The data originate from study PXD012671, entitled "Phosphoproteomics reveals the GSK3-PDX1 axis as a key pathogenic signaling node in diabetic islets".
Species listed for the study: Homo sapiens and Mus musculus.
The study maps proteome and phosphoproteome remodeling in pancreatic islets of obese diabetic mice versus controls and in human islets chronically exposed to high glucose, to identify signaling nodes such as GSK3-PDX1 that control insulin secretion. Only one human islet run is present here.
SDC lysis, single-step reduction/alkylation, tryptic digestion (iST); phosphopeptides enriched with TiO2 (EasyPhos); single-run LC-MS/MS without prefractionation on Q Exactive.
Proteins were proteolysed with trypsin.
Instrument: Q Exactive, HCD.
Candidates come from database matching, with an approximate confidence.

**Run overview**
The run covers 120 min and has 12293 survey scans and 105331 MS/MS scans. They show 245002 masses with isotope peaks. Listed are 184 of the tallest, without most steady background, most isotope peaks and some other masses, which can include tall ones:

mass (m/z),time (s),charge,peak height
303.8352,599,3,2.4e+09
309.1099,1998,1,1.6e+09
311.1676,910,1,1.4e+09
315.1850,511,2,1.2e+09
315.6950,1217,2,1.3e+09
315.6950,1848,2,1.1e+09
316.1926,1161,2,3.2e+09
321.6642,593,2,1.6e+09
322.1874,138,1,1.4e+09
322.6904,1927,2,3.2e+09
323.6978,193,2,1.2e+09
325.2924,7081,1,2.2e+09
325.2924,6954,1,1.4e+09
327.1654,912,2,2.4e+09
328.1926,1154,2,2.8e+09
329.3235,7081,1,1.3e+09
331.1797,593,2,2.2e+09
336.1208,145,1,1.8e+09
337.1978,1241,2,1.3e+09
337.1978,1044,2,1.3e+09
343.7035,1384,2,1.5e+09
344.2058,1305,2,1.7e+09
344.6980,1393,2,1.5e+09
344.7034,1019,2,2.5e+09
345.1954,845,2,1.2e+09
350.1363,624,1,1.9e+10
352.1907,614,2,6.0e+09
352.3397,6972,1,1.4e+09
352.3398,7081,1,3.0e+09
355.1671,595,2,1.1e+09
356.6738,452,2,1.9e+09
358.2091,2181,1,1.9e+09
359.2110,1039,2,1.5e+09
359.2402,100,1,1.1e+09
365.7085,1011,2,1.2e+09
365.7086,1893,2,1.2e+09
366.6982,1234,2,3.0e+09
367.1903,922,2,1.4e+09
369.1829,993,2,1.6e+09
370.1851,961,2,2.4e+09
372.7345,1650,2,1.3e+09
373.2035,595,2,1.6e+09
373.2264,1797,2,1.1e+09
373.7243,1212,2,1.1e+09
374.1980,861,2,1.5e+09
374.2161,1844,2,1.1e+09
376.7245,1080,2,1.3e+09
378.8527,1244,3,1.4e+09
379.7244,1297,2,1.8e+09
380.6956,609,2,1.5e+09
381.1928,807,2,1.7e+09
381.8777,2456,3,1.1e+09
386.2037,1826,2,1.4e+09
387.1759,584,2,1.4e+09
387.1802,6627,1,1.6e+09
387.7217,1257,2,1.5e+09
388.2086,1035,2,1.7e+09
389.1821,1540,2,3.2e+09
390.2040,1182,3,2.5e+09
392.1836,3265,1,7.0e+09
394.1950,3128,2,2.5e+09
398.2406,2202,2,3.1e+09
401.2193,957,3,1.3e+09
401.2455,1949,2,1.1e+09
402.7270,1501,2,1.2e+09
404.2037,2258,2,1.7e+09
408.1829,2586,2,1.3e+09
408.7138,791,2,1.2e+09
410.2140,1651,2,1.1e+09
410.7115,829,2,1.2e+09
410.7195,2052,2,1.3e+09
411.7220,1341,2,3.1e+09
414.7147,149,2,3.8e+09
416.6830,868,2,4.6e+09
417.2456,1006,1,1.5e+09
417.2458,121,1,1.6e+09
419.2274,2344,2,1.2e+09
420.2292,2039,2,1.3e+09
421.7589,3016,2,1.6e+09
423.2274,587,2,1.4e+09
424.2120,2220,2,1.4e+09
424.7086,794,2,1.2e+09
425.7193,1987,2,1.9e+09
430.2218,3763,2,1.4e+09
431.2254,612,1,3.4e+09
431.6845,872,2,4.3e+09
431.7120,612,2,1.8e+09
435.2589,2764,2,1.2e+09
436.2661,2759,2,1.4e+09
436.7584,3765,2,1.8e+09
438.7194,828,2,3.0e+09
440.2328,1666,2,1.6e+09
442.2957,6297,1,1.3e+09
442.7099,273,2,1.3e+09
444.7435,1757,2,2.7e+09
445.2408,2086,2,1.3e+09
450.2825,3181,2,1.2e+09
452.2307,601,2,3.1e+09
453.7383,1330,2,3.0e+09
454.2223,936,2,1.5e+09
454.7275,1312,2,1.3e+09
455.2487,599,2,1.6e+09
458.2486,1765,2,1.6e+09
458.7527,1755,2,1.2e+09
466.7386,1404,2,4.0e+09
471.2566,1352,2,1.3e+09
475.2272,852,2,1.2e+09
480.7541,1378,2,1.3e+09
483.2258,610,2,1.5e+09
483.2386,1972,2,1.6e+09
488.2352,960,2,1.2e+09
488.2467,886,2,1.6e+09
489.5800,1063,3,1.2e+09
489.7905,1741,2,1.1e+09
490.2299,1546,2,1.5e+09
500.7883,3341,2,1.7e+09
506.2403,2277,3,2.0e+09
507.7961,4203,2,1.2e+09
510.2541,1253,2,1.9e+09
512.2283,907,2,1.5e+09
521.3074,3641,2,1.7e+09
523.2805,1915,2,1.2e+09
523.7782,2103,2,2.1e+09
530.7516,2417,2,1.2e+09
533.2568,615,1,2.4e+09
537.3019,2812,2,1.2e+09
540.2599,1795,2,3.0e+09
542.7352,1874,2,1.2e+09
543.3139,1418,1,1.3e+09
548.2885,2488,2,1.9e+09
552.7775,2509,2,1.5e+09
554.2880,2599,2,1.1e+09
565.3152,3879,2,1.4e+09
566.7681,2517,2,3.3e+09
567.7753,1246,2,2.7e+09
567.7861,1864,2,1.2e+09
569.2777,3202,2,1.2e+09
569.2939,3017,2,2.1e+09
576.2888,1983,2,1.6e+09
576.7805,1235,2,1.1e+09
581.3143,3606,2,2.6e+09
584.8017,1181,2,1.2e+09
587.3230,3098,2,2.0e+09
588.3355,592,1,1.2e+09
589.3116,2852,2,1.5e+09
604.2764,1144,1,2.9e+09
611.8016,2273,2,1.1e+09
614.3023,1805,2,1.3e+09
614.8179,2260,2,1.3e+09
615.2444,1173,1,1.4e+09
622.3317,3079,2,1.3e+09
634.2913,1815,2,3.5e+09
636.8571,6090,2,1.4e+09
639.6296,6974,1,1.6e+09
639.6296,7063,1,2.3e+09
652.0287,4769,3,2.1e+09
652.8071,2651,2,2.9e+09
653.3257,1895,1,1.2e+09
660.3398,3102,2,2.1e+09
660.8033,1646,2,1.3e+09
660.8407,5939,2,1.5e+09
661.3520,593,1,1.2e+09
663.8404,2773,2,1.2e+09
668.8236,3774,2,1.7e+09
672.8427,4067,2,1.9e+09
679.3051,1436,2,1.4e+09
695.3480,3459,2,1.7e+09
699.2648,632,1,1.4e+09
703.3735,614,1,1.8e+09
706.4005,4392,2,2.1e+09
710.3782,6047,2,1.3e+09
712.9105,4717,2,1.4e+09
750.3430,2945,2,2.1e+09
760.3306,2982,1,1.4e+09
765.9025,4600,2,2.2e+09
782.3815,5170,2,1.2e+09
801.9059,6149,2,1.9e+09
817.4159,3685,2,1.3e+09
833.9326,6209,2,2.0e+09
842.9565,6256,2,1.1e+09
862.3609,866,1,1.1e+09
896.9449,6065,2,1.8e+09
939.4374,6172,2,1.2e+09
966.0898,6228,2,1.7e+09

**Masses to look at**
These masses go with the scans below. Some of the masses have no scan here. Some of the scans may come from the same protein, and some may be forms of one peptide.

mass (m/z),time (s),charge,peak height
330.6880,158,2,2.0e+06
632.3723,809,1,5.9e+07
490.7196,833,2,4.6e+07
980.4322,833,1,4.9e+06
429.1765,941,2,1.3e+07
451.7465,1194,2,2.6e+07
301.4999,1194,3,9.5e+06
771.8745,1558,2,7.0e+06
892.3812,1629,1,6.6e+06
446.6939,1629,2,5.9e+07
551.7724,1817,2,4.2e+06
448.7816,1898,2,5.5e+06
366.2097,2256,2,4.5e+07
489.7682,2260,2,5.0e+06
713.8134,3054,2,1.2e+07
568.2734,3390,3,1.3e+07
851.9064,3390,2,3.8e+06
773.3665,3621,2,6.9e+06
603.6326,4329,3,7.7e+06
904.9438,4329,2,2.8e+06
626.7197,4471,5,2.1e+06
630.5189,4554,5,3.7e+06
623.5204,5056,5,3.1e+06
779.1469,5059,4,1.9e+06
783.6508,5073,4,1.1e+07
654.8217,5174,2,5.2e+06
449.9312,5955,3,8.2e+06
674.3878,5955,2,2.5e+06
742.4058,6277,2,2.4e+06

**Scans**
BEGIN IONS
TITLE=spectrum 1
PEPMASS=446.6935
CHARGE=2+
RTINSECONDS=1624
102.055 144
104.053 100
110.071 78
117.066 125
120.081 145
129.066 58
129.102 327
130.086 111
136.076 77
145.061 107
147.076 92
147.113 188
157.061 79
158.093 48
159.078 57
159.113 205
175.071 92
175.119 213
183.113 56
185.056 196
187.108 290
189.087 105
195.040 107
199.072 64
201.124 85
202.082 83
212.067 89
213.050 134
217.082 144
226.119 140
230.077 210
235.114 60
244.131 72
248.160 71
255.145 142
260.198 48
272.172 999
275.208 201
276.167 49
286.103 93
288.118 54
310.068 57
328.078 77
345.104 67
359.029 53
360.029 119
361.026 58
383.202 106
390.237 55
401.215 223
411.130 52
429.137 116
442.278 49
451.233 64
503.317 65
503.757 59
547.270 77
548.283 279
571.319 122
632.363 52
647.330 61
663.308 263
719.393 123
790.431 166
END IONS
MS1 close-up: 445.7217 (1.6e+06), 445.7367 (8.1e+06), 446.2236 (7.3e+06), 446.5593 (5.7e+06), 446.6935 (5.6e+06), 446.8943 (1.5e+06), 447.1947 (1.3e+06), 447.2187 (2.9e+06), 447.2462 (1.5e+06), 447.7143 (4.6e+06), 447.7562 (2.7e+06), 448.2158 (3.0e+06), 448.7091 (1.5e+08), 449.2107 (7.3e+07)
Assignments: y_1 175.119; y_2 272.172; y_3 401.215; y_4 548.283; y_5 663.308; b_2 230.077; b_3 345.104; y_1-17 158.093; y_2-17 255.145; y_3-18 383.202; b_2-18 212.067; b_2-17 213.050; b_3-17 328.078; a_2 202.082; immonium E 102.055; immonium F 120.081
Top candidate: DNDFEPR
How sure: almost certain, 99%
Likely interfering peptide: GSVSSEASELDKK (3+, m/z 446.23): b_2 145.061; y_1 147.113; b_3 244.131; y_2 275.208; y_3 390.237; y_4 503.317; y_5 632.363; y_6 719.393; y_7 790.431

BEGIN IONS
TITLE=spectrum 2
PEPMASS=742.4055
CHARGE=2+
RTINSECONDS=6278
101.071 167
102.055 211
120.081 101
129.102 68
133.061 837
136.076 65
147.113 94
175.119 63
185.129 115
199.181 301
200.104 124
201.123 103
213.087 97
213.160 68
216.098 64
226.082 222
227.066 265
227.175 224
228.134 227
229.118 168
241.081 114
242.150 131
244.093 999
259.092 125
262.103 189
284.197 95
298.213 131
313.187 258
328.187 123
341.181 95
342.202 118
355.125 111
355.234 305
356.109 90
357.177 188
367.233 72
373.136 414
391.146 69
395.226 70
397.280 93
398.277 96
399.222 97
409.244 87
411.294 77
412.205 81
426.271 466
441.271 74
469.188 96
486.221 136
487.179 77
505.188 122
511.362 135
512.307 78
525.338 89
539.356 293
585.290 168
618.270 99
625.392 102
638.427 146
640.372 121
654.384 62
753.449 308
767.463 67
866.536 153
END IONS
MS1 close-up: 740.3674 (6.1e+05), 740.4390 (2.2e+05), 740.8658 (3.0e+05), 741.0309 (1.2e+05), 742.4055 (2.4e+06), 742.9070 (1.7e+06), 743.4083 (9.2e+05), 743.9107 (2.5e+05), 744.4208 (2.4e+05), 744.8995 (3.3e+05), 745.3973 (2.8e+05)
Assignments: y_1 133.061; y_2 262.103; y_3 391.146; y_4 505.188; y_5 618.270; b_2 227.175; b_3 355.234; b_4 426.271; b_5 539.356; b_6 638.427; b_7 753.449; b_8 866.536; y_2-18 244.093; y_3-18 373.136; y_4-18 487.179; b_4-17 409.244; a_2 199.181; a_4 398.277; a_5 511.362; internal-AL 185.129; internal-QA 200.104; internal-DI-28 201.123; internal-LV 213.160; internal-LN 228.134; internal-DI 229.118; internal-EE-18 241.081; internal-LQ 242.150; internal-EE 259.092; internal-ALV 284.197; internal-LQA 313.187; internal-LVD 328.187; internal-DIL 342.202; internal-LNE 357.177; internal-ALVD 399.222; internal-LVDI 441.271; internal-LNEE 486.221; immonium Q 101.071; immonium E 102.055
Top candidate: LLQALVDILNEEN
How sure: almost certain, 99%

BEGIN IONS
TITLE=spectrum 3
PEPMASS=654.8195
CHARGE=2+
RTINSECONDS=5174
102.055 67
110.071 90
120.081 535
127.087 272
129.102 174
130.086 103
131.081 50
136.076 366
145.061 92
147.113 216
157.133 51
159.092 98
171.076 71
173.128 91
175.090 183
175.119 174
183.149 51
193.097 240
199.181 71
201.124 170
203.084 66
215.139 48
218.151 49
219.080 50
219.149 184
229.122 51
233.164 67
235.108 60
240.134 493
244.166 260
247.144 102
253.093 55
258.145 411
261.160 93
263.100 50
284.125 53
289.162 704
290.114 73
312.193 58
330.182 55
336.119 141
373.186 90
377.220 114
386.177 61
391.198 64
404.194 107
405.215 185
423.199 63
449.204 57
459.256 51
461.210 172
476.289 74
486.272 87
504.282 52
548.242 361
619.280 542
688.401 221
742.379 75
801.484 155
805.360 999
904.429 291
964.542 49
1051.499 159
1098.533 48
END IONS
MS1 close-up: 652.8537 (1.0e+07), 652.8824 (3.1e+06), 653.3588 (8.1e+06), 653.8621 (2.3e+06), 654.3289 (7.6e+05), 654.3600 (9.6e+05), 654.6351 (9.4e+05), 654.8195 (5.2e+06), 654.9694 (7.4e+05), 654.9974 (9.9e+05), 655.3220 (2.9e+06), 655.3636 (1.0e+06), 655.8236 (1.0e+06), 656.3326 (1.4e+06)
Assignments: y_1 175.119; y_3 289.162; y_4 404.194; y_5 461.210; y_6 548.242; y_7 619.280; y_8 805.360; y_9 904.429; y_10 1051.499; b_2 145.061; b_3 258.145; b_4 405.215; b_5 504.282; y_4-18 386.177; b_3-18 240.134; b_5-18 486.272; a_4 377.220; a_5 476.289; internal-SI-28 173.128; internal-SI 201.124; internal-FV-28 219.149; internal-IF-28 233.164; internal-FV 247.144; internal-IF 261.160; immonium F 120.081; immonium W 159.092
Top candidate: GSIFVWASGN(deam)GGR
How sure: almost certain, 98%

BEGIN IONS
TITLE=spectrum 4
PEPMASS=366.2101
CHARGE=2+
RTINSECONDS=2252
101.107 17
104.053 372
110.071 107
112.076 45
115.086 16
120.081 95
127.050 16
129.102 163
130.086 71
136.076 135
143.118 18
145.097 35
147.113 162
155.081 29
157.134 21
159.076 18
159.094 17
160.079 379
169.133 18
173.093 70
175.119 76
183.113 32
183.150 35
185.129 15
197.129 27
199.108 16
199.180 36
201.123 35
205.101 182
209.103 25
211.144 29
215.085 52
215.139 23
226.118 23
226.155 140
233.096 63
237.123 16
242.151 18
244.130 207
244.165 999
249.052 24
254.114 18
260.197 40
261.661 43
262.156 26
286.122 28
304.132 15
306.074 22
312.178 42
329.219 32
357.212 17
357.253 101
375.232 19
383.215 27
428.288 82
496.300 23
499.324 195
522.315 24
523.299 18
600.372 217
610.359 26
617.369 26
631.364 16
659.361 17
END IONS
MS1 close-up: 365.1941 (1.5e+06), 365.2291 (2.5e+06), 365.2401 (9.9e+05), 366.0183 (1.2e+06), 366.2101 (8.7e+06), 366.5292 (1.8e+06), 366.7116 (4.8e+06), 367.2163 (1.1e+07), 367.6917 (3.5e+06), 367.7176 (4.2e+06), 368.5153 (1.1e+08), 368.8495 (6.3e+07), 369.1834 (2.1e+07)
Assignments: y_1 147.113; y_2 244.165; y_3 357.253; y_4 428.288; y_5 499.324; y_6 600.372; b_2 233.096; b_3 304.132; y_1-18 129.102; y_1-17 130.086; y_2-18 226.155; b_2-18 215.085; b_3-18 286.122; a_2 205.101; internal-TA-28 145.097; internal-TA-18 155.081; internal-AL-28 157.134; internal-TA 173.093; internal-LP-28 183.150; internal-AL 185.129; internal-LP 211.144; internal-TAA-18 226.118; internal-TAA 244.130; internal-TAAL 357.212; immonium K 101.107; immonium M 104.053
Top candidate: MTAALPK
How sure: almost certain, 99%

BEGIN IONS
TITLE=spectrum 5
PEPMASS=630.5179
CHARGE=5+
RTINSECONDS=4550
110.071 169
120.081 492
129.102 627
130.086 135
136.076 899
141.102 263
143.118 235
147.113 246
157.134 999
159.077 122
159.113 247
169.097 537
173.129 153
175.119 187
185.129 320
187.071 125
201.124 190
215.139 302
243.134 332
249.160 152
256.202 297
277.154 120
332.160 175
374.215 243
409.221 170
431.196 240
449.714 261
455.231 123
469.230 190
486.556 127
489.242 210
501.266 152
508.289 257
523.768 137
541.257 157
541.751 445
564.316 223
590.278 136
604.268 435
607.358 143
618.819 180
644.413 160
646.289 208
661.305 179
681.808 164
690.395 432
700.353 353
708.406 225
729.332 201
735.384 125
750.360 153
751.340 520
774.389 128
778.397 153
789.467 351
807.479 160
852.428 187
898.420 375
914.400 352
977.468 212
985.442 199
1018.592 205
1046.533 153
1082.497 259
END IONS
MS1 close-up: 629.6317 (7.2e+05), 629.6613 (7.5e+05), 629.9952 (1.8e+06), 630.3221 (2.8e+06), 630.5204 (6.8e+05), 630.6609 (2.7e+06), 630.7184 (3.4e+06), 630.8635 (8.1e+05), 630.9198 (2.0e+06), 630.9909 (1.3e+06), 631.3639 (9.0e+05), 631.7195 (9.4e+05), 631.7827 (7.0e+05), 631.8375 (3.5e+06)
Assignments: y_1 147.113; y_8 898.420; y_8^2 449.714; y_13^2 729.332; y_13^3 486.556; y_19^3 700.353; b_2 185.129; b_6 661.305; b_7 774.389; b_8^2 469.230; y_1-18 129.102; y_1-17 130.086; y_10-17^2 541.257; a_2 157.134; immonium H 110.071; immonium Y 136.076
Top candidate: ALSDHHIYLEGTLLKPN(deam)M(ox)VTPGHAC(cam)TQK
How sure: more likely than not, 65%
Alternative assignments: ALSDHHIYLEGTLLKP(ox)N(deam)MVTPGHAC(cam)TQK (less likely, 15%); something else (less likely, 20%)

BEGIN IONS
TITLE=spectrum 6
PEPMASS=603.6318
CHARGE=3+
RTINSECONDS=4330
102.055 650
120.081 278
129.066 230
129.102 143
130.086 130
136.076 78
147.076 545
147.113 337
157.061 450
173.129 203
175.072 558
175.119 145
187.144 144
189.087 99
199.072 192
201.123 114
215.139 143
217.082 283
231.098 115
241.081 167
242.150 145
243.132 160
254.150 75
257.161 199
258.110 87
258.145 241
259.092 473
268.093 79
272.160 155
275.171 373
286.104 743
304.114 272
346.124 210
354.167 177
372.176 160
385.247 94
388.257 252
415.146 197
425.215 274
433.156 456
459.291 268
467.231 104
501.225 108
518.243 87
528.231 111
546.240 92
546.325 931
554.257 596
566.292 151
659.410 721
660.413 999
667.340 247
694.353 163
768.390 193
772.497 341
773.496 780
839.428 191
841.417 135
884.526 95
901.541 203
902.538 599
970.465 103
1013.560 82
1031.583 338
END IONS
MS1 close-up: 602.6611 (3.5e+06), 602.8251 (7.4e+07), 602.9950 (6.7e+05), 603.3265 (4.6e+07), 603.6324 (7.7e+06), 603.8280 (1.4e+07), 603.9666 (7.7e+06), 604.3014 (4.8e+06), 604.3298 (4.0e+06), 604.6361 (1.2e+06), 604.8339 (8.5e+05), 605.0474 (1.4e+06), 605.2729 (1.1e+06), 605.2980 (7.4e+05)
Assignments: y_1 175.119; y_3 425.215; y_4 554.257; y_5 667.340; y_6 768.390; y_7 839.428; b_2 201.123; b_5 566.292; b_6 694.353; b_7 841.417; b_8 970.465; a_2 173.129; immonium E 102.055; immonium F 120.081; immonium Y 136.076
Top candidate: SLEHVQFEATIEYSR
How sure: almost certain, 99%
Likely interfering peptide: SSEELLSALQK (2+, m/z 602.82): y_1 147.113; b_2 175.072; y_2 275.171; b_3 304.114; y_3 388.257; b_4 433.156; y_4 459.291; b_5 546.240; y_5 546.325; y_6 659.410; y_7 772.497; y_8 901.541

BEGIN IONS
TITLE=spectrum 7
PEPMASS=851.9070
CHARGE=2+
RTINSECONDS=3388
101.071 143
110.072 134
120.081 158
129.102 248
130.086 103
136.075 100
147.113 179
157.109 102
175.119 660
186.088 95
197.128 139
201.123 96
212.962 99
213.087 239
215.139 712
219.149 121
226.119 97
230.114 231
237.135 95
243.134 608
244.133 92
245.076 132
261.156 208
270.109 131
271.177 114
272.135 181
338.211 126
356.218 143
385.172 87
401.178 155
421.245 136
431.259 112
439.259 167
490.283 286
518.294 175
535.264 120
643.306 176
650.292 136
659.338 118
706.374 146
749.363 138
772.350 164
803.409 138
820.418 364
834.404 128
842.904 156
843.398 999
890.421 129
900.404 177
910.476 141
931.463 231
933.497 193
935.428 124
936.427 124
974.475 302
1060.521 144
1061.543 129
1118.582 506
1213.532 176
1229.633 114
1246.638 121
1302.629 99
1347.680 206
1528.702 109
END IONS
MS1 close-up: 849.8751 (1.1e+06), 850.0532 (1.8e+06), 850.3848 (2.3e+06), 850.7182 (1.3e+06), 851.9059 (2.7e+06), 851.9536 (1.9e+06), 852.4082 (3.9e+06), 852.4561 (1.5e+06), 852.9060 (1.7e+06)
Assignments: y_1 175.119; y_4 490.283; y_7 803.409; y_9 931.463; y_10 1060.521; y_12 1302.629; b_2 272.135; b_3 401.178; b_5 643.306; b_6 772.350; b_8 900.404; b_11 1213.532; b_14 1528.702; y_1-18 157.109; y_2-17 271.177; prec-18^2 842.904; prec-17^2 843.398; internal-GAP 226.119; internal-APSQ(deam) 385.172
Top candidate: RDELEEGAPSQ(deam)AMLR
How sure: almost certain, 98%

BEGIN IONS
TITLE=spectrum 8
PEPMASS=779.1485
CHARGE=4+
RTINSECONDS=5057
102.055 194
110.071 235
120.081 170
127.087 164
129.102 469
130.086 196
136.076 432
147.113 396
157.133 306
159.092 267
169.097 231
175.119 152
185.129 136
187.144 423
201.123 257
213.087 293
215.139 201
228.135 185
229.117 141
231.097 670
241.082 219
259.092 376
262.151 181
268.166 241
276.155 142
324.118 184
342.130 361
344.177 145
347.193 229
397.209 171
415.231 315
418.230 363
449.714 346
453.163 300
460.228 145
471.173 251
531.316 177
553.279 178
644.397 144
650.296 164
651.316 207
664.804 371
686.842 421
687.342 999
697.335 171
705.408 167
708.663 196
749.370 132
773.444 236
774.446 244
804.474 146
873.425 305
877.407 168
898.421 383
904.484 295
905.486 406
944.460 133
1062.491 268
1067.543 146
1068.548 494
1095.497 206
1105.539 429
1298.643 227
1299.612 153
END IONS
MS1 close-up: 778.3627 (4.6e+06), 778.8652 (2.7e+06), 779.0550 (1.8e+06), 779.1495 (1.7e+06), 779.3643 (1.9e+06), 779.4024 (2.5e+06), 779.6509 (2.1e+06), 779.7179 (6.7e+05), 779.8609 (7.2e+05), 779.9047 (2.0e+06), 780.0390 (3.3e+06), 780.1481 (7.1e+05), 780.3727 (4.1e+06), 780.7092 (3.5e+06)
Assignments: y_1 147.113; y_8 898.421; y_8^2 449.714; b_2 185.129; b_8^2 460.228; y_1-18 129.102; y_1-17 130.086; b_12-18^2 651.316; a_2 157.133; immonium E 102.055; immonium H 110.071; immonium Y 136.076
Top candidate: ALSD(-h2o)HHIYLEGTLLKPNMVTPGHAC(cam)TQK
How sure: less likely, 25%
Alternative assignments: ALS(-h2o)DHHIYLEGTLLKPNMVTPGHAC(cam)TQK (less likely, 5%); something else (more likely than not, 70%)

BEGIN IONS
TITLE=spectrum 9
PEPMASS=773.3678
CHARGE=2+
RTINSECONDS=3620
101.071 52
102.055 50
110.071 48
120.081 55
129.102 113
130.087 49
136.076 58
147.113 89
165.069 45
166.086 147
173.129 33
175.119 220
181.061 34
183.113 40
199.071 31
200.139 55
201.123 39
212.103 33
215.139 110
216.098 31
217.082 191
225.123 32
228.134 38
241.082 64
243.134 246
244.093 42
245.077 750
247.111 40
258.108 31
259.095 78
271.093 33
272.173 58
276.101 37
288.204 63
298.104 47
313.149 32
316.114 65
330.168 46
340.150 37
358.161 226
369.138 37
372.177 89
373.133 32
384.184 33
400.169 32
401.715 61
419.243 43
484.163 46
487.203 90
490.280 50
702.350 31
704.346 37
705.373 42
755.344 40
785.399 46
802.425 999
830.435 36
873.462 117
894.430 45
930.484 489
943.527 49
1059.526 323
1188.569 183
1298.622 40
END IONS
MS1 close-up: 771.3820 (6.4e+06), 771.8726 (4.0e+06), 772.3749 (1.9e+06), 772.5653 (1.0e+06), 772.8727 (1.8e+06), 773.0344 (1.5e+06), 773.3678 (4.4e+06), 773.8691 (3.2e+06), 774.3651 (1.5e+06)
Assignments: y_1 175.119; y_2 288.204; y_3 419.243; y_4 490.280; y_6 705.373; y_7 802.425; y_7^2 401.715; y_8 873.462; y_9 930.484; y_10 1059.526; y_11 1188.569; b_2 245.077; b_3 358.161; b_4 487.203; y_7-17 785.399; b_3-18 340.150; a_2 217.082; a_3 330.168; internal-EL-28 215.139; internal-SQ 216.098; internal-EL-18 225.123; internal-EE-18 241.082; internal-EL 243.134; internal-EGA 258.108; internal-EE 259.095; internal-EEG-18 298.104; internal-PSQ 313.149; internal-EEG 316.114; internal-ELE 372.177; immonium Q 101.071; immonium E 102.055
Top candidate: DELEEGAPSQAMLR
How sure: almost certain, 99%

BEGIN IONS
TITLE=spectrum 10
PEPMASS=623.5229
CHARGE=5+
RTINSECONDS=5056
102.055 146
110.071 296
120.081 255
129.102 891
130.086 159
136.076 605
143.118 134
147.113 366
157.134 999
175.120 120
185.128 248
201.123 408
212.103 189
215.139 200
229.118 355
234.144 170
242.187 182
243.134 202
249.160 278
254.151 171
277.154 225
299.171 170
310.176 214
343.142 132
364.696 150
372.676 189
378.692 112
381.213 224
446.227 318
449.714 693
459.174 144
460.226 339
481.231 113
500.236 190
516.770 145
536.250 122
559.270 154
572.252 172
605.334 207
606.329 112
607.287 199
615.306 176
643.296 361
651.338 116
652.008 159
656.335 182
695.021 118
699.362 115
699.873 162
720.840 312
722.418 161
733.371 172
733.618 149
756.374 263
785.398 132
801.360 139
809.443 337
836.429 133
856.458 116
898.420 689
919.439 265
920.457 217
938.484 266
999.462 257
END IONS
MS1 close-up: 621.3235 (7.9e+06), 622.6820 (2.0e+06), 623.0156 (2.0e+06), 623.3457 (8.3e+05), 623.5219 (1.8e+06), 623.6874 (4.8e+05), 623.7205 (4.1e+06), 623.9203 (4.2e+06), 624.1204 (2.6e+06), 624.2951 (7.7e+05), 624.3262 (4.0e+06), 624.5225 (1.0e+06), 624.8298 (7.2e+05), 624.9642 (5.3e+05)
Assignments: y_1 147.113; y_4 536.250; y_5 607.287; y_6^2 372.676; y_7 801.360; y_8 898.420; y_8^2 449.714; y_9 999.462; y_9^2 500.236; y_13^2 720.840; b_2 185.128; b_6 643.296; b_7 756.374; b_7^2 378.692; b_8 919.439; b_8^2 460.226; b_9^2 516.770; b_23^3 836.429; y_1-18 129.102; y_1-17 130.086; b_3-18 254.151; a_2 157.134; internal-LS 201.123; internal-PN 212.103; internal-TL 215.139; internal-LK 242.187; internal-LE 243.134; internal-IY-28 249.160; internal-IY 277.154; internal-PNM 343.142; internal-SD(-h2o)HH 459.174; immonium E 102.055; immonium H 110.071; immonium Y 136.076
Top candidate: ALSD(-h2o)HHIYLEGTLLKPNMVTPGHAC(cam)TQK
How sure: more likely than not, 75%
Alternative assignments: ALS(-h2o)DHHIYLEGTLLKPNMVTPGHAC(cam)TQK (less likely, 15%)

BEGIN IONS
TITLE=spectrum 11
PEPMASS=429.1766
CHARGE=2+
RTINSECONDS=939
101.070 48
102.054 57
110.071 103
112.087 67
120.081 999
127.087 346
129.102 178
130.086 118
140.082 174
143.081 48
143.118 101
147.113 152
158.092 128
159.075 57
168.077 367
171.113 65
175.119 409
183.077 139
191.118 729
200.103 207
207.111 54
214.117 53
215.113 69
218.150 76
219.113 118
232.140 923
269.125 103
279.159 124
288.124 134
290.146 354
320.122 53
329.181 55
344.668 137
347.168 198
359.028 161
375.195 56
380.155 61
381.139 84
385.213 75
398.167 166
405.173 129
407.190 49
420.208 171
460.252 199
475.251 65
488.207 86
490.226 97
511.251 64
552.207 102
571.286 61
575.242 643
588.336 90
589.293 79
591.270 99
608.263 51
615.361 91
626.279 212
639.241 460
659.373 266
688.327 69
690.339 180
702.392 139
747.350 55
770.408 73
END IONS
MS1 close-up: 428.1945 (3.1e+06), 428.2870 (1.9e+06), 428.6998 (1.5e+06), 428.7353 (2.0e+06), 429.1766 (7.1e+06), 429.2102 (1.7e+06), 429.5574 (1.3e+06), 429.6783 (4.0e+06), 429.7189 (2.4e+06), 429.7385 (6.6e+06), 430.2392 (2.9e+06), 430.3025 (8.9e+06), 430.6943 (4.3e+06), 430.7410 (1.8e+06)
Assignments: y_1 175.119; y_2 290.146; y_3 405.173; y_4 552.207; y_5 639.241; y_5^2 320.122; b_2 219.113; y_1-17 158.092; y_4-64 488.207; y_5-64 575.242; y_5-64^2 288.124; a_2 191.118; immonium R-17 112.087; immonium F 120.081
Top candidate: AFSM(ox)DDR
How sure: almost certain, 99%

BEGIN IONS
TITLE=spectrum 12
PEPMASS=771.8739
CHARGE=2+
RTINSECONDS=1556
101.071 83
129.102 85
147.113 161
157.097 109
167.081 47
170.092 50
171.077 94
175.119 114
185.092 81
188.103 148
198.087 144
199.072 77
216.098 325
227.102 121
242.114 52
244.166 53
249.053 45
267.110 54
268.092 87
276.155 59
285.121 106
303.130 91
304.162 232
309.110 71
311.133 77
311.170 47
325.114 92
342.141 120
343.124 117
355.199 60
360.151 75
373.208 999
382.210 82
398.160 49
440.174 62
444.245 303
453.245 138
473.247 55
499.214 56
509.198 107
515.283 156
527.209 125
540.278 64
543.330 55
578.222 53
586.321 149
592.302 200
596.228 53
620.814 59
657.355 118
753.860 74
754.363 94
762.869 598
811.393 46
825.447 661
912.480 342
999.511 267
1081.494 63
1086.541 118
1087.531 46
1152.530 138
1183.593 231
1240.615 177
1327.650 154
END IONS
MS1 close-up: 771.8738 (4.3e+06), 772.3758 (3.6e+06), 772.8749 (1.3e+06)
Assignments: y_1 147.113; y_2 276.155; y_3 373.208; y_4 444.245; y_5 515.283; y_6 586.321; y_7 657.355; y_9 825.447; y_10 912.480; y_11 999.511; y_12 1086.541; y_13 1183.593; y_13^2 592.302; y_14 1240.615; y_14^2 620.814; y_15 1327.650; b_2 216.098; b_3 303.130; b_4 360.151; y_1-18 129.102; y_3-18 355.199; b_2-18 198.087; b_2-17 199.072; b_3-18 285.121; b_4-18 342.141; b_4-17 343.124; b_5-17 440.174; b_6-17 527.209; b_13-18 1081.494; b_14-18 1152.530; a_1 101.071; a_2 188.103; prec-18^2 762.869; internal-PS-28 157.097; internal-PS-18 167.081; internal-PS 185.092; internal-PE 227.102; internal-SGP 242.114; internal-PAAA 311.170; internal-PAAAA 382.210; internal-PAAAAA 453.245
Top candidate: QSSGPSSSPAAAAAPEK
How sure: almost certain, 99%

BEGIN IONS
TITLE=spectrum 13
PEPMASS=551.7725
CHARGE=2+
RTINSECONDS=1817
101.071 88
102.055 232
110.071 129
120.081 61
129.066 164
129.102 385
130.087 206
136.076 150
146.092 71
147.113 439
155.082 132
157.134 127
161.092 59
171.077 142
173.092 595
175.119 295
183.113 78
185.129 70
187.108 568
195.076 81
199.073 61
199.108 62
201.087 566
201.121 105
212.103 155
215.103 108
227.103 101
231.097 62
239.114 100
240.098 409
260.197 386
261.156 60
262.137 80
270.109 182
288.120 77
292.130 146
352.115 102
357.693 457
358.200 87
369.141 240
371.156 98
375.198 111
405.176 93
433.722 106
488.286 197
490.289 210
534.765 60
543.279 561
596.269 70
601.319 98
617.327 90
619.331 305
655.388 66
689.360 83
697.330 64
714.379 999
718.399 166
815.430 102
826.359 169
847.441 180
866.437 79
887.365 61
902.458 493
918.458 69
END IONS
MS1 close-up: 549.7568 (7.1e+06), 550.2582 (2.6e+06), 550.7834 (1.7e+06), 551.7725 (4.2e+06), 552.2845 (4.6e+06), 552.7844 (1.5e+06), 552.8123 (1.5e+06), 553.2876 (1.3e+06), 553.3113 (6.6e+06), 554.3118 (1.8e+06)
Assignments: y_1 175.119; y_3 375.198; y_4 488.286; y_5 617.327; y_6 714.379; y_6^2 357.693; y_7 815.430; y_8 902.458; b_2 201.087; b_3 288.120; b_3-18 270.109; b_4-18 371.156; a_2 173.092; immonium E 102.055
Top candidate: AESTPEIAER
How sure: almost certain, 99%

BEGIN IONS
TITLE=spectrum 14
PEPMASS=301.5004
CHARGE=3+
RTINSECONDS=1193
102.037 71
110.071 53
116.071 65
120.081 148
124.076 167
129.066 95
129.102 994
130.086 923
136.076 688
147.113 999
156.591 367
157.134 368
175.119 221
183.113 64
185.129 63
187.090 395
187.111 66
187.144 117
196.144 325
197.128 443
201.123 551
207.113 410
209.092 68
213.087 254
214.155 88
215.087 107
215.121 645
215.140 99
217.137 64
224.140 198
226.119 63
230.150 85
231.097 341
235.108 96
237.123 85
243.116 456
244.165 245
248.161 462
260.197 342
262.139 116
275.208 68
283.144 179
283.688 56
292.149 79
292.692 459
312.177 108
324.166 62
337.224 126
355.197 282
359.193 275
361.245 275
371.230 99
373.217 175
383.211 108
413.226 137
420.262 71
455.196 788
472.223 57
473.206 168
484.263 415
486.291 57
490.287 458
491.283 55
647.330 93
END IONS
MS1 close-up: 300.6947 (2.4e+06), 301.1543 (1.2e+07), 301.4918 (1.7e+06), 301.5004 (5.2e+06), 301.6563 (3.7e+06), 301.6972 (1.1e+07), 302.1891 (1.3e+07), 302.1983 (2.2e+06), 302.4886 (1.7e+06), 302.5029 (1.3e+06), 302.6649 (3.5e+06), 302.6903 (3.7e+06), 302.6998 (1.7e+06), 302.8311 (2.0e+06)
Assignments: y_1 175.119; y_2 312.177; y_2^2 156.591; y_3 413.226; y_3^2 207.113; y_4 484.263; y_5 647.330; y_5^2 324.166; b_2 185.129; a_2 157.134; immonium H 110.071; immonium Y 136.076
Top candidate: AIAYATHR
How sure: almost certain, 99%

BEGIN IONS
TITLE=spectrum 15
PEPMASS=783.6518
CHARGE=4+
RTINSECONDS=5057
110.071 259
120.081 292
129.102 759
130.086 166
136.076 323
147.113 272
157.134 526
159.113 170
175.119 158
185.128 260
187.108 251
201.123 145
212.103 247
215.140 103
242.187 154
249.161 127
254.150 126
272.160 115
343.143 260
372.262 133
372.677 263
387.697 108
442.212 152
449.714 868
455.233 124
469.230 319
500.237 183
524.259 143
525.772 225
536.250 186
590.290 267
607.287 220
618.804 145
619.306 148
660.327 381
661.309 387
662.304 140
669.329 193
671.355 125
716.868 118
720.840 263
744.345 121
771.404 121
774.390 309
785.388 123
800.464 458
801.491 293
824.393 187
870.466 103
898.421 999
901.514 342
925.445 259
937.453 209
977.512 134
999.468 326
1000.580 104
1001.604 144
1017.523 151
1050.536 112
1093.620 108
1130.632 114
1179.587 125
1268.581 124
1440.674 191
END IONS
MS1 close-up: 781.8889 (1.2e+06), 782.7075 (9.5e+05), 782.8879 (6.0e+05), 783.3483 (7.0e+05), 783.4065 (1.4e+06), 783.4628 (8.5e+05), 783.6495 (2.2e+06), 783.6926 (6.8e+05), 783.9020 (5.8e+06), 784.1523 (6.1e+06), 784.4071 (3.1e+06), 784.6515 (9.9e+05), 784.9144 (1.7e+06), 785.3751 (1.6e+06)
Assignments: y_1 147.113; y_4 536.250; y_5 607.287; y_6 744.345; y_6^2 372.677; y_8 898.421; y_8^2 449.714; y_9 999.468; y_9^2 500.237; y_13 1440.674; y_13^2 720.840; b_2 185.128; b_3 272.160; b_6 661.309; b_7 774.390; b_7^2 387.697; b_8 937.453; b_8^2 469.230; b_9 1050.536; b_9^2 525.772; b_10 1179.587; b_10^2 590.290; b_11^2 618.804; b_12^2 669.329; b_18^2 1017.523; y_1-18 129.102; y_1-17 130.086; b_3-18 254.150; b_12-18^2 660.327; b_13-18^2 716.868; a_2 157.134; internal-LS 201.123; internal-PN 212.103; internal-TL 215.140; internal-LK 242.187; internal-PNM 343.143; internal-PNMV 442.212; immonium H 110.071; immonium Y 136.076; b_11^2 isotope 619.306
Top candidate: ALSDHHIYLEGTLLKPNMVTPGHAC(cam)TQK
How sure: almost certain, 99%

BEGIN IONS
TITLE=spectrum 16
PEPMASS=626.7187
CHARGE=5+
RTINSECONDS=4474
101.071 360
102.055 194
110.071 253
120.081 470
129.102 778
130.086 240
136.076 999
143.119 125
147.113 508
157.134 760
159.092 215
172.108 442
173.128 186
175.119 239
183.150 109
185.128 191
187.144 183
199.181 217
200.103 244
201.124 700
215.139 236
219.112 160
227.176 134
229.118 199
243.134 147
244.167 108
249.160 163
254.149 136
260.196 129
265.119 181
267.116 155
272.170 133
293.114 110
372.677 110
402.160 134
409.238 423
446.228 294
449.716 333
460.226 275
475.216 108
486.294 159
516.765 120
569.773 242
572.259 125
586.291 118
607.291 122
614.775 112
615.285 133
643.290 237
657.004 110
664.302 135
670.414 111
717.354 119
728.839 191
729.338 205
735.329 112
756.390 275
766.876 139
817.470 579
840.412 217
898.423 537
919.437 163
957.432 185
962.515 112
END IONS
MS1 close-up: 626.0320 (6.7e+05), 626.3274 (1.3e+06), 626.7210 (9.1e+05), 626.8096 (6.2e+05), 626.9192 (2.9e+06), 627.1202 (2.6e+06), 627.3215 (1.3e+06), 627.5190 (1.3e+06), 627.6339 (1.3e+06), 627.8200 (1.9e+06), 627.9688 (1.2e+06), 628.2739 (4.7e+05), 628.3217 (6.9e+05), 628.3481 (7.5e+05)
Assignments: y_1 147.113; y_5 607.291; y_6^2 372.677; y_8 898.423; y_8^2 449.716; y_13^2 728.839; y_18^3 657.004; b_2 185.128; b_6 643.290; b_7 756.390; b_8 919.437; b_8^2 460.226; b_9^2 516.765; y_1-18 129.102; y_1-17 130.086; y_11-17^2 614.775; y_15-18^2 840.412; b_3-18 254.149; a_2 157.134; a_3 244.167; immonium Q 101.071; immonium E 102.055; immonium H 110.071; immonium Y 136.076; y_13^2 isotope 729.338
Top candidate: ALSD(-h2o)HHIYLEGTLLKPNM(ox)VTPGHAC(cam)TQK
How sure: less likely, 30%
Alternative assignments: ALS(-h2o)DHHIYLEGTLLKPNM(ox)VTPGHAC(cam)TQK (less likely, 5%); something else (more likely than not, 65%)

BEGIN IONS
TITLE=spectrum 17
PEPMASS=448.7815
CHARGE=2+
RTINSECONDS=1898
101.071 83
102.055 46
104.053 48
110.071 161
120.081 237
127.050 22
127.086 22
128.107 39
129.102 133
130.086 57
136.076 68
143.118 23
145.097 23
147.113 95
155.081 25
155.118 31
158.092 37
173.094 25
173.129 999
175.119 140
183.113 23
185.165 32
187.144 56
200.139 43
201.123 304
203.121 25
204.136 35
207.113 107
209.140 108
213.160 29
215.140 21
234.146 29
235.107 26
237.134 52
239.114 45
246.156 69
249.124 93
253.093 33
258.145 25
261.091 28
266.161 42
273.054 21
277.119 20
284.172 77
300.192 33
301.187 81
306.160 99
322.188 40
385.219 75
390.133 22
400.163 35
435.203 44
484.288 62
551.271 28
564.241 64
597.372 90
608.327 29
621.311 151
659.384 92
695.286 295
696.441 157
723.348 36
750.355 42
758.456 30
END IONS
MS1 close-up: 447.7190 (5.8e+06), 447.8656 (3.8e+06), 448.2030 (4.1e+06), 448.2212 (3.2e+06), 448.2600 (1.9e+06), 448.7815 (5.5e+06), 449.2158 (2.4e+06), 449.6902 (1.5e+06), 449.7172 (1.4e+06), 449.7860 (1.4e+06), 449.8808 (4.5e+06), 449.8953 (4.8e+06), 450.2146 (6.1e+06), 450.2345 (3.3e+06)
Assignments: y_1 147.113; y_2 284.172; y_3 385.219; y_4 484.288; y_5 597.372; y_6 696.441; b_2 201.123; b_3 300.192; y_1-18 129.102; y_1-17 130.086; y_2-18 266.161; b_2-18 183.113; a_2 173.129; internal-VL-28 185.165; internal-VL 213.160; internal-TH 239.114; immonium H 110.071
Top candidate: TVVLVTHK
How sure: almost certain, 99%

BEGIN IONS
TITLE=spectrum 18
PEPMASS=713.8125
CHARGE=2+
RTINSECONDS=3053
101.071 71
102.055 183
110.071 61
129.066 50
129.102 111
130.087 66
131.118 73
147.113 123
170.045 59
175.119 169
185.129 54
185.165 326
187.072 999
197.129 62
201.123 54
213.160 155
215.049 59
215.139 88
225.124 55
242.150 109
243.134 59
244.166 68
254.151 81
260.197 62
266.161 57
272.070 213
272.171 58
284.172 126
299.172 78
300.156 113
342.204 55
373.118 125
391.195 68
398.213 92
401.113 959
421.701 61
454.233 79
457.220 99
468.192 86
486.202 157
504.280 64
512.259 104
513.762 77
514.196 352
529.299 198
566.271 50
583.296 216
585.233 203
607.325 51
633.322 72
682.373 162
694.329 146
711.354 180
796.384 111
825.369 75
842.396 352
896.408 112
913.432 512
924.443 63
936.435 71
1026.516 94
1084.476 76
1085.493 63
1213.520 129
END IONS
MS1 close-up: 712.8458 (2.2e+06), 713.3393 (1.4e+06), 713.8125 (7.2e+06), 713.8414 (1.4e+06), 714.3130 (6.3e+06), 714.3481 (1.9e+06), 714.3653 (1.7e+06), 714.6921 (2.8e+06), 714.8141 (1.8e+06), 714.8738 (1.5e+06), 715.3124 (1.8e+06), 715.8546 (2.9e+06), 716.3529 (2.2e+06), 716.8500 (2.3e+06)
Assignments: y_1 147.113; y_2 284.172; y_3 398.213; y_4 512.259; y_5 583.296; y_6 711.354; y_7 842.396; y_7^2 421.701; y_8 913.432; y_8^2 457.220; y_9 1026.516; y_9^2 513.762; b_2 215.049; b_3 272.070; b_4 401.113; b_5 514.196; b_6 585.233; y_1-18 129.102; y_1-17 130.087; y_2-18 266.161; y_5-17 566.271; y_6-17 694.329; y_7-17 825.369; y_8-17 896.408; a_4 373.118; a_5 486.202; internal-AG 129.066; internal-IA 185.129; internal-GE 187.072; internal-EI-28 215.139; internal-EI-18 225.124; internal-EI 243.134; internal-GEI 300.156; immonium Q 101.071; immonium E 102.055; immonium H 110.071
Top candidate: C(pyrocam)AGEIAMQANNHK
How sure: more likely than not, 75%
Alternative assignments: something else (less likely, 25%)

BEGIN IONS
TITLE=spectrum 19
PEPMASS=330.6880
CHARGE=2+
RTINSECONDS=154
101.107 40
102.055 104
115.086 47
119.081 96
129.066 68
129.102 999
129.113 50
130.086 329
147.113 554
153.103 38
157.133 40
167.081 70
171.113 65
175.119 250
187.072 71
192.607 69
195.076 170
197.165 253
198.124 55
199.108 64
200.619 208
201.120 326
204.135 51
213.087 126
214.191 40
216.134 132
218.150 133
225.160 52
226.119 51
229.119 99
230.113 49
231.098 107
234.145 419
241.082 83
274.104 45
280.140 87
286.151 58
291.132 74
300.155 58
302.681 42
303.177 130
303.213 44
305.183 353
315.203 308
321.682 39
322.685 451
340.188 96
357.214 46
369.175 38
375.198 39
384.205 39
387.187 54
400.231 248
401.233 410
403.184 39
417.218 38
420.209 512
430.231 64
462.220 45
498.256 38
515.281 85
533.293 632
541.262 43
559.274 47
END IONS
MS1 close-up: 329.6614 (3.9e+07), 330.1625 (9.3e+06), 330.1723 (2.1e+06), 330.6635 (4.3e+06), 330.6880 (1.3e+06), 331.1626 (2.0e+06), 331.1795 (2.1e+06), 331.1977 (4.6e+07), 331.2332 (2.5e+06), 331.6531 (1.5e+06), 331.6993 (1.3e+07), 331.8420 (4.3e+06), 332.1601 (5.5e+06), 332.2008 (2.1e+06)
Assignments: nothing assigned
Top candidate: unknown

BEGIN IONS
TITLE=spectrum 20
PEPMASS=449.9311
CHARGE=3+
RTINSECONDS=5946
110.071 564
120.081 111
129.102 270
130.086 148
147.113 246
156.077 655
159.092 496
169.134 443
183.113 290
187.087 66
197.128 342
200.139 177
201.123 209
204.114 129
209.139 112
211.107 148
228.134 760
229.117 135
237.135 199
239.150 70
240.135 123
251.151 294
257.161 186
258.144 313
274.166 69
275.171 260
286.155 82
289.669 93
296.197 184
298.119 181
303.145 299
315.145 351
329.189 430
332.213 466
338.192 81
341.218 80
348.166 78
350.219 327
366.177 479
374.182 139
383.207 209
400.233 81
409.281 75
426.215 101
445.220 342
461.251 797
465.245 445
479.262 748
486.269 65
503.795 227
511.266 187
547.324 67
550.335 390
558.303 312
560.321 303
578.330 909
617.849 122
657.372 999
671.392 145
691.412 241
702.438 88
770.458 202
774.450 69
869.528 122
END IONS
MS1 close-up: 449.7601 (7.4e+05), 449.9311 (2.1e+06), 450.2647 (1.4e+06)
Assignments: y_1 147.113; y_2 275.171; y_3 461.251; y_4 560.321; y_5 657.372; y_5^2 329.189; y_6 770.458; y_7 869.528; y_8^2 503.795; y_10^2 617.849; b_2 229.117; b_4 479.262; b_4^2 240.135; b_5 578.330; b_5^2 289.669; b_6 691.412; y_1-18 129.102; y_1-17 130.086; y_2-18 257.161; y_2-17 258.144; b_2-18 211.107; a_2 201.123; a_5 550.335; internal-PV-28 169.134; internal-PV 197.128; internal-HV-28 209.139; internal-HV 237.135; internal-LH 251.151; internal-VW 286.155; internal-WQ 315.145; internal-LHV 350.219; internal-DLH 366.177; internal-PVW 383.207; internal-VIPV 409.281; internal-DLHV 465.245; internal-PVWQ 511.266; immonium H 110.071; immonium W 159.092
Top candidate: LDLHVIPVWQK
How sure: almost certain, 99%

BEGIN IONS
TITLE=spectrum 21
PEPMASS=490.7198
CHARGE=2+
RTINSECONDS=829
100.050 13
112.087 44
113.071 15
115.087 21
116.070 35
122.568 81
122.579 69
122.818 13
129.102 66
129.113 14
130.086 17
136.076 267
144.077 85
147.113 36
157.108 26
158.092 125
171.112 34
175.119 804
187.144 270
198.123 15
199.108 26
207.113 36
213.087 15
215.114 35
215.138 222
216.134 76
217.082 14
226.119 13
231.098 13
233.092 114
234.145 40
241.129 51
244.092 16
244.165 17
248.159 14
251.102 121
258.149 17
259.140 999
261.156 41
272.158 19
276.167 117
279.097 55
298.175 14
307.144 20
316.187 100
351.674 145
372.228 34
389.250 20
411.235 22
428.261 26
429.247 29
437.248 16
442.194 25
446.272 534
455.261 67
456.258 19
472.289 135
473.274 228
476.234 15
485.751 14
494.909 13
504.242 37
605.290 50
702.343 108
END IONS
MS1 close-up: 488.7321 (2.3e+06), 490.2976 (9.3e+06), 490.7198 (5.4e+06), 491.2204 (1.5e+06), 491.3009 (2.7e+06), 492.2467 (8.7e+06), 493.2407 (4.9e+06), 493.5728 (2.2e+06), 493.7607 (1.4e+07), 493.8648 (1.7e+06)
Assignments: y_1 147.113; y_2 261.156; y_4 504.242; y_5 605.290; y_6 702.343; y_6^2 351.674; b_2 279.097; y_1-18 129.102; y_1-17 130.086; a_2 251.102; immonium Y 136.076
Top candidate: YDPTNENK
How sure: almost certain, 99%

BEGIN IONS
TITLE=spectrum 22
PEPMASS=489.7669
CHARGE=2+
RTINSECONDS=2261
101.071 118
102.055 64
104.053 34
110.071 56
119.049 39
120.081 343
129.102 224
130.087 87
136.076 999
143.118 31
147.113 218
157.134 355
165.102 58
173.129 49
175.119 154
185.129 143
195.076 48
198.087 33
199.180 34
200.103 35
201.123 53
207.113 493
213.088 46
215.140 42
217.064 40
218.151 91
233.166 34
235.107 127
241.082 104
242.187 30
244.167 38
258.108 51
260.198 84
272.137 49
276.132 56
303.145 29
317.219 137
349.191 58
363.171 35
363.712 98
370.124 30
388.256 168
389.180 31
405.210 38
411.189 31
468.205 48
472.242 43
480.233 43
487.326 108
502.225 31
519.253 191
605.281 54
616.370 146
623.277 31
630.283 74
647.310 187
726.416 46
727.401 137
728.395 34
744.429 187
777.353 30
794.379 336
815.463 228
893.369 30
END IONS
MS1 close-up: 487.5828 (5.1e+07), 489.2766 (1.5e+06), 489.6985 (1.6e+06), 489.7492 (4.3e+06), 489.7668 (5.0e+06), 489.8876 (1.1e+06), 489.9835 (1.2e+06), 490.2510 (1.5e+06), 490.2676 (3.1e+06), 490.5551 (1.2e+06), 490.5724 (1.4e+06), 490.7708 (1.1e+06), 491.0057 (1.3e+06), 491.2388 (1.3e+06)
Assignments: y_1 147.113; y_2 260.198; y_3 317.219; y_4 388.256; y_5 487.326; y_5^2 244.167; y_6 616.370; y_7 744.429; y_8 815.463; b_2 235.107; b_3 363.171; y_1-18 129.102; y_1-17 130.087; y_2-18 242.187; y_7-18 726.416; y_7-17 727.401; y_7-18^2 363.712; a_2 207.113; internal-AQ 200.103; internal-QE 258.108; immonium Q 101.071; immonium E 102.055; immonium Y 136.076
Top candidate: YAQEVAGLK
How sure: almost certain, 99%

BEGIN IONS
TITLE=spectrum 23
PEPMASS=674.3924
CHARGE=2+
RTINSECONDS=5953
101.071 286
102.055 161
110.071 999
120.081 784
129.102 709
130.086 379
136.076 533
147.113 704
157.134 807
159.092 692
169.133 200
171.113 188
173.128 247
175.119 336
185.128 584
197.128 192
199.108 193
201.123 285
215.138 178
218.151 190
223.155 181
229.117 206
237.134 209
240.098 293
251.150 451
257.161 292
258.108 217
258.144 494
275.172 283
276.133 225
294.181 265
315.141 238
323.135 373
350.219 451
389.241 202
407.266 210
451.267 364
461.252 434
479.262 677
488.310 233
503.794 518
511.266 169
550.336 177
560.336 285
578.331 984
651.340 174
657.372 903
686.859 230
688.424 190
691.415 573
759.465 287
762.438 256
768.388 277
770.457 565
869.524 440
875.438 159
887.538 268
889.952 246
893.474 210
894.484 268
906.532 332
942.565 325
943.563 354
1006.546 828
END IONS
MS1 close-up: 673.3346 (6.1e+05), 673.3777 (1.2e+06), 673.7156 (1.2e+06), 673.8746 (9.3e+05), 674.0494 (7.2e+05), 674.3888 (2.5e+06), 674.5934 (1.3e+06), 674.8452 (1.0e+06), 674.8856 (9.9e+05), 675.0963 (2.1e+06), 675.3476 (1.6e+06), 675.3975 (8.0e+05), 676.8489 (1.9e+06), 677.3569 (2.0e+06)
Same neutral mass as scan 20, at another charge and at about the same time. Shared peaks include that scan's b_6, y_1, y_2, y_3, y_5, y_6, y_7 and y_8^2.
Assignments: y_1 147.113; y_2 275.172; y_3 461.252; y_5 657.372; y_6 770.457; y_7 869.524; y_8^2 503.794; y_9^2 560.336; b_2 229.117; b_4 479.262; b_5 578.331; b_6 691.415; b_8 887.538; y_1-18 129.102; y_1-17 130.086; y_2-18 257.161; y_2-17 258.144; a_2 201.123; a_4 451.267; a_5 550.336; internal-PV-28 169.133; internal-PV 197.128; internal-LH-28 223.155; internal-HV 237.134; internal-LH 251.150; internal-LHV 350.219; internal-PVWQ 511.266; immonium Q 101.071; immonium H 110.071; immonium W 159.092
Top candidate: LDLHVIPVWQK
How sure: almost certain, 99%

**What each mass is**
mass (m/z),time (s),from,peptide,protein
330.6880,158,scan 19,unknown,-
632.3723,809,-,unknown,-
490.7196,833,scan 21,YDPTNENK,PCSK1
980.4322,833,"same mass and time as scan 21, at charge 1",YDPTNENK,PCSK1
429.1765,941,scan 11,AFSM(ox)DDR,TOLLIP
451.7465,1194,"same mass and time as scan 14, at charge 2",AIAYATHR,PSMB8
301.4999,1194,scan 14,AIAYATHR,PSMB8
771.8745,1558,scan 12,QSSGPSSSPAAAAAPEK,CLIP2
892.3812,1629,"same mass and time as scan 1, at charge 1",DNDFEPR,PCSK1
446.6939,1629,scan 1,DNDFEPR,PCSK1
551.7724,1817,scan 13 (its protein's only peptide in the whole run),AESTPEIAER,Gps1 (rests on one peptide)
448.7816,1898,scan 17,TVVLVTHK,ABCC8 (or a close relative)
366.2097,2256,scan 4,MTAALPK,PCSK1
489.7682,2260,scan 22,YAQEVAGLK,CLIP2
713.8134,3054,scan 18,C(pyrocam)AGEIAMQANNHK (uncertain),"PCSK1, if the peptide is right"
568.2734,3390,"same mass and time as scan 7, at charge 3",RDELEEGAPSQ(deam)AMLR,PCSK1
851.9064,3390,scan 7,RDELEEGAPSQ(deam)AMLR,PCSK1
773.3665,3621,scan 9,DELEEGAPSQAMLR,PCSK1
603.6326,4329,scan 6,SLEHVQFEATIEYSR,PCSK1
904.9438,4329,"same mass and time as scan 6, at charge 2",SLEHVQFEATIEYSR,PCSK1
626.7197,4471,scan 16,ALSD(-h2o)HHIYLEGTLLKPNM(ox)VTPGHAC(cam)TQK (only a guess),"ALDOA, if the peptide is right"
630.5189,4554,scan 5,ALSDHHIYLEGTLLKPN(deam)M(ox)VTPGHAC(cam)TQK (uncertain),"ALDOA, if the peptide is right"
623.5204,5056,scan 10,ALSD(-h2o)HHIYLEGTLLKPNMVTPGHAC(cam)TQK (site uncertain),ALDOA
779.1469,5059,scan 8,ALSD(-h2o)HHIYLEGTLLKPNMVTPGHAC(cam)TQK (only a guess),"ALDOA, if the peptide is right"
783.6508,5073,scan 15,ALSDHHIYLEGTLLKPNMVTPGHAC(cam)TQK,ALDOA
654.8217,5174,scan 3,GSIFVWASGN(deam)GGR,PCSK1 (or a close relative)
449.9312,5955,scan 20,LDLHVIPVWQK,PCSK1
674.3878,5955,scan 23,LDLHVIPVWQK,PCSK1
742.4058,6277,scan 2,LLQALVDILNEEN,PCSK1

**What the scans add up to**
- Scans 1, 2, 3, 4, 6, 7, 9, 20, 21 and 23: 9 peptides of Neuroendocrine convertase 1 (PCSK1, P29120). These scans cover residues 137-154, 200-207, 300-312, 471-477, 503-517, 655-669 and 741-753 of its 753 residues. 1 of the peptides could also come from a close relative. Scan 18 may belong here too.
- Scans 12 and 22: 2 peptides of CAP-Gly domain-containing linker protein 2 (CLIP2, Q9UDT6). These scans cover residues 47-63 and 588-596 of its 1046 residues.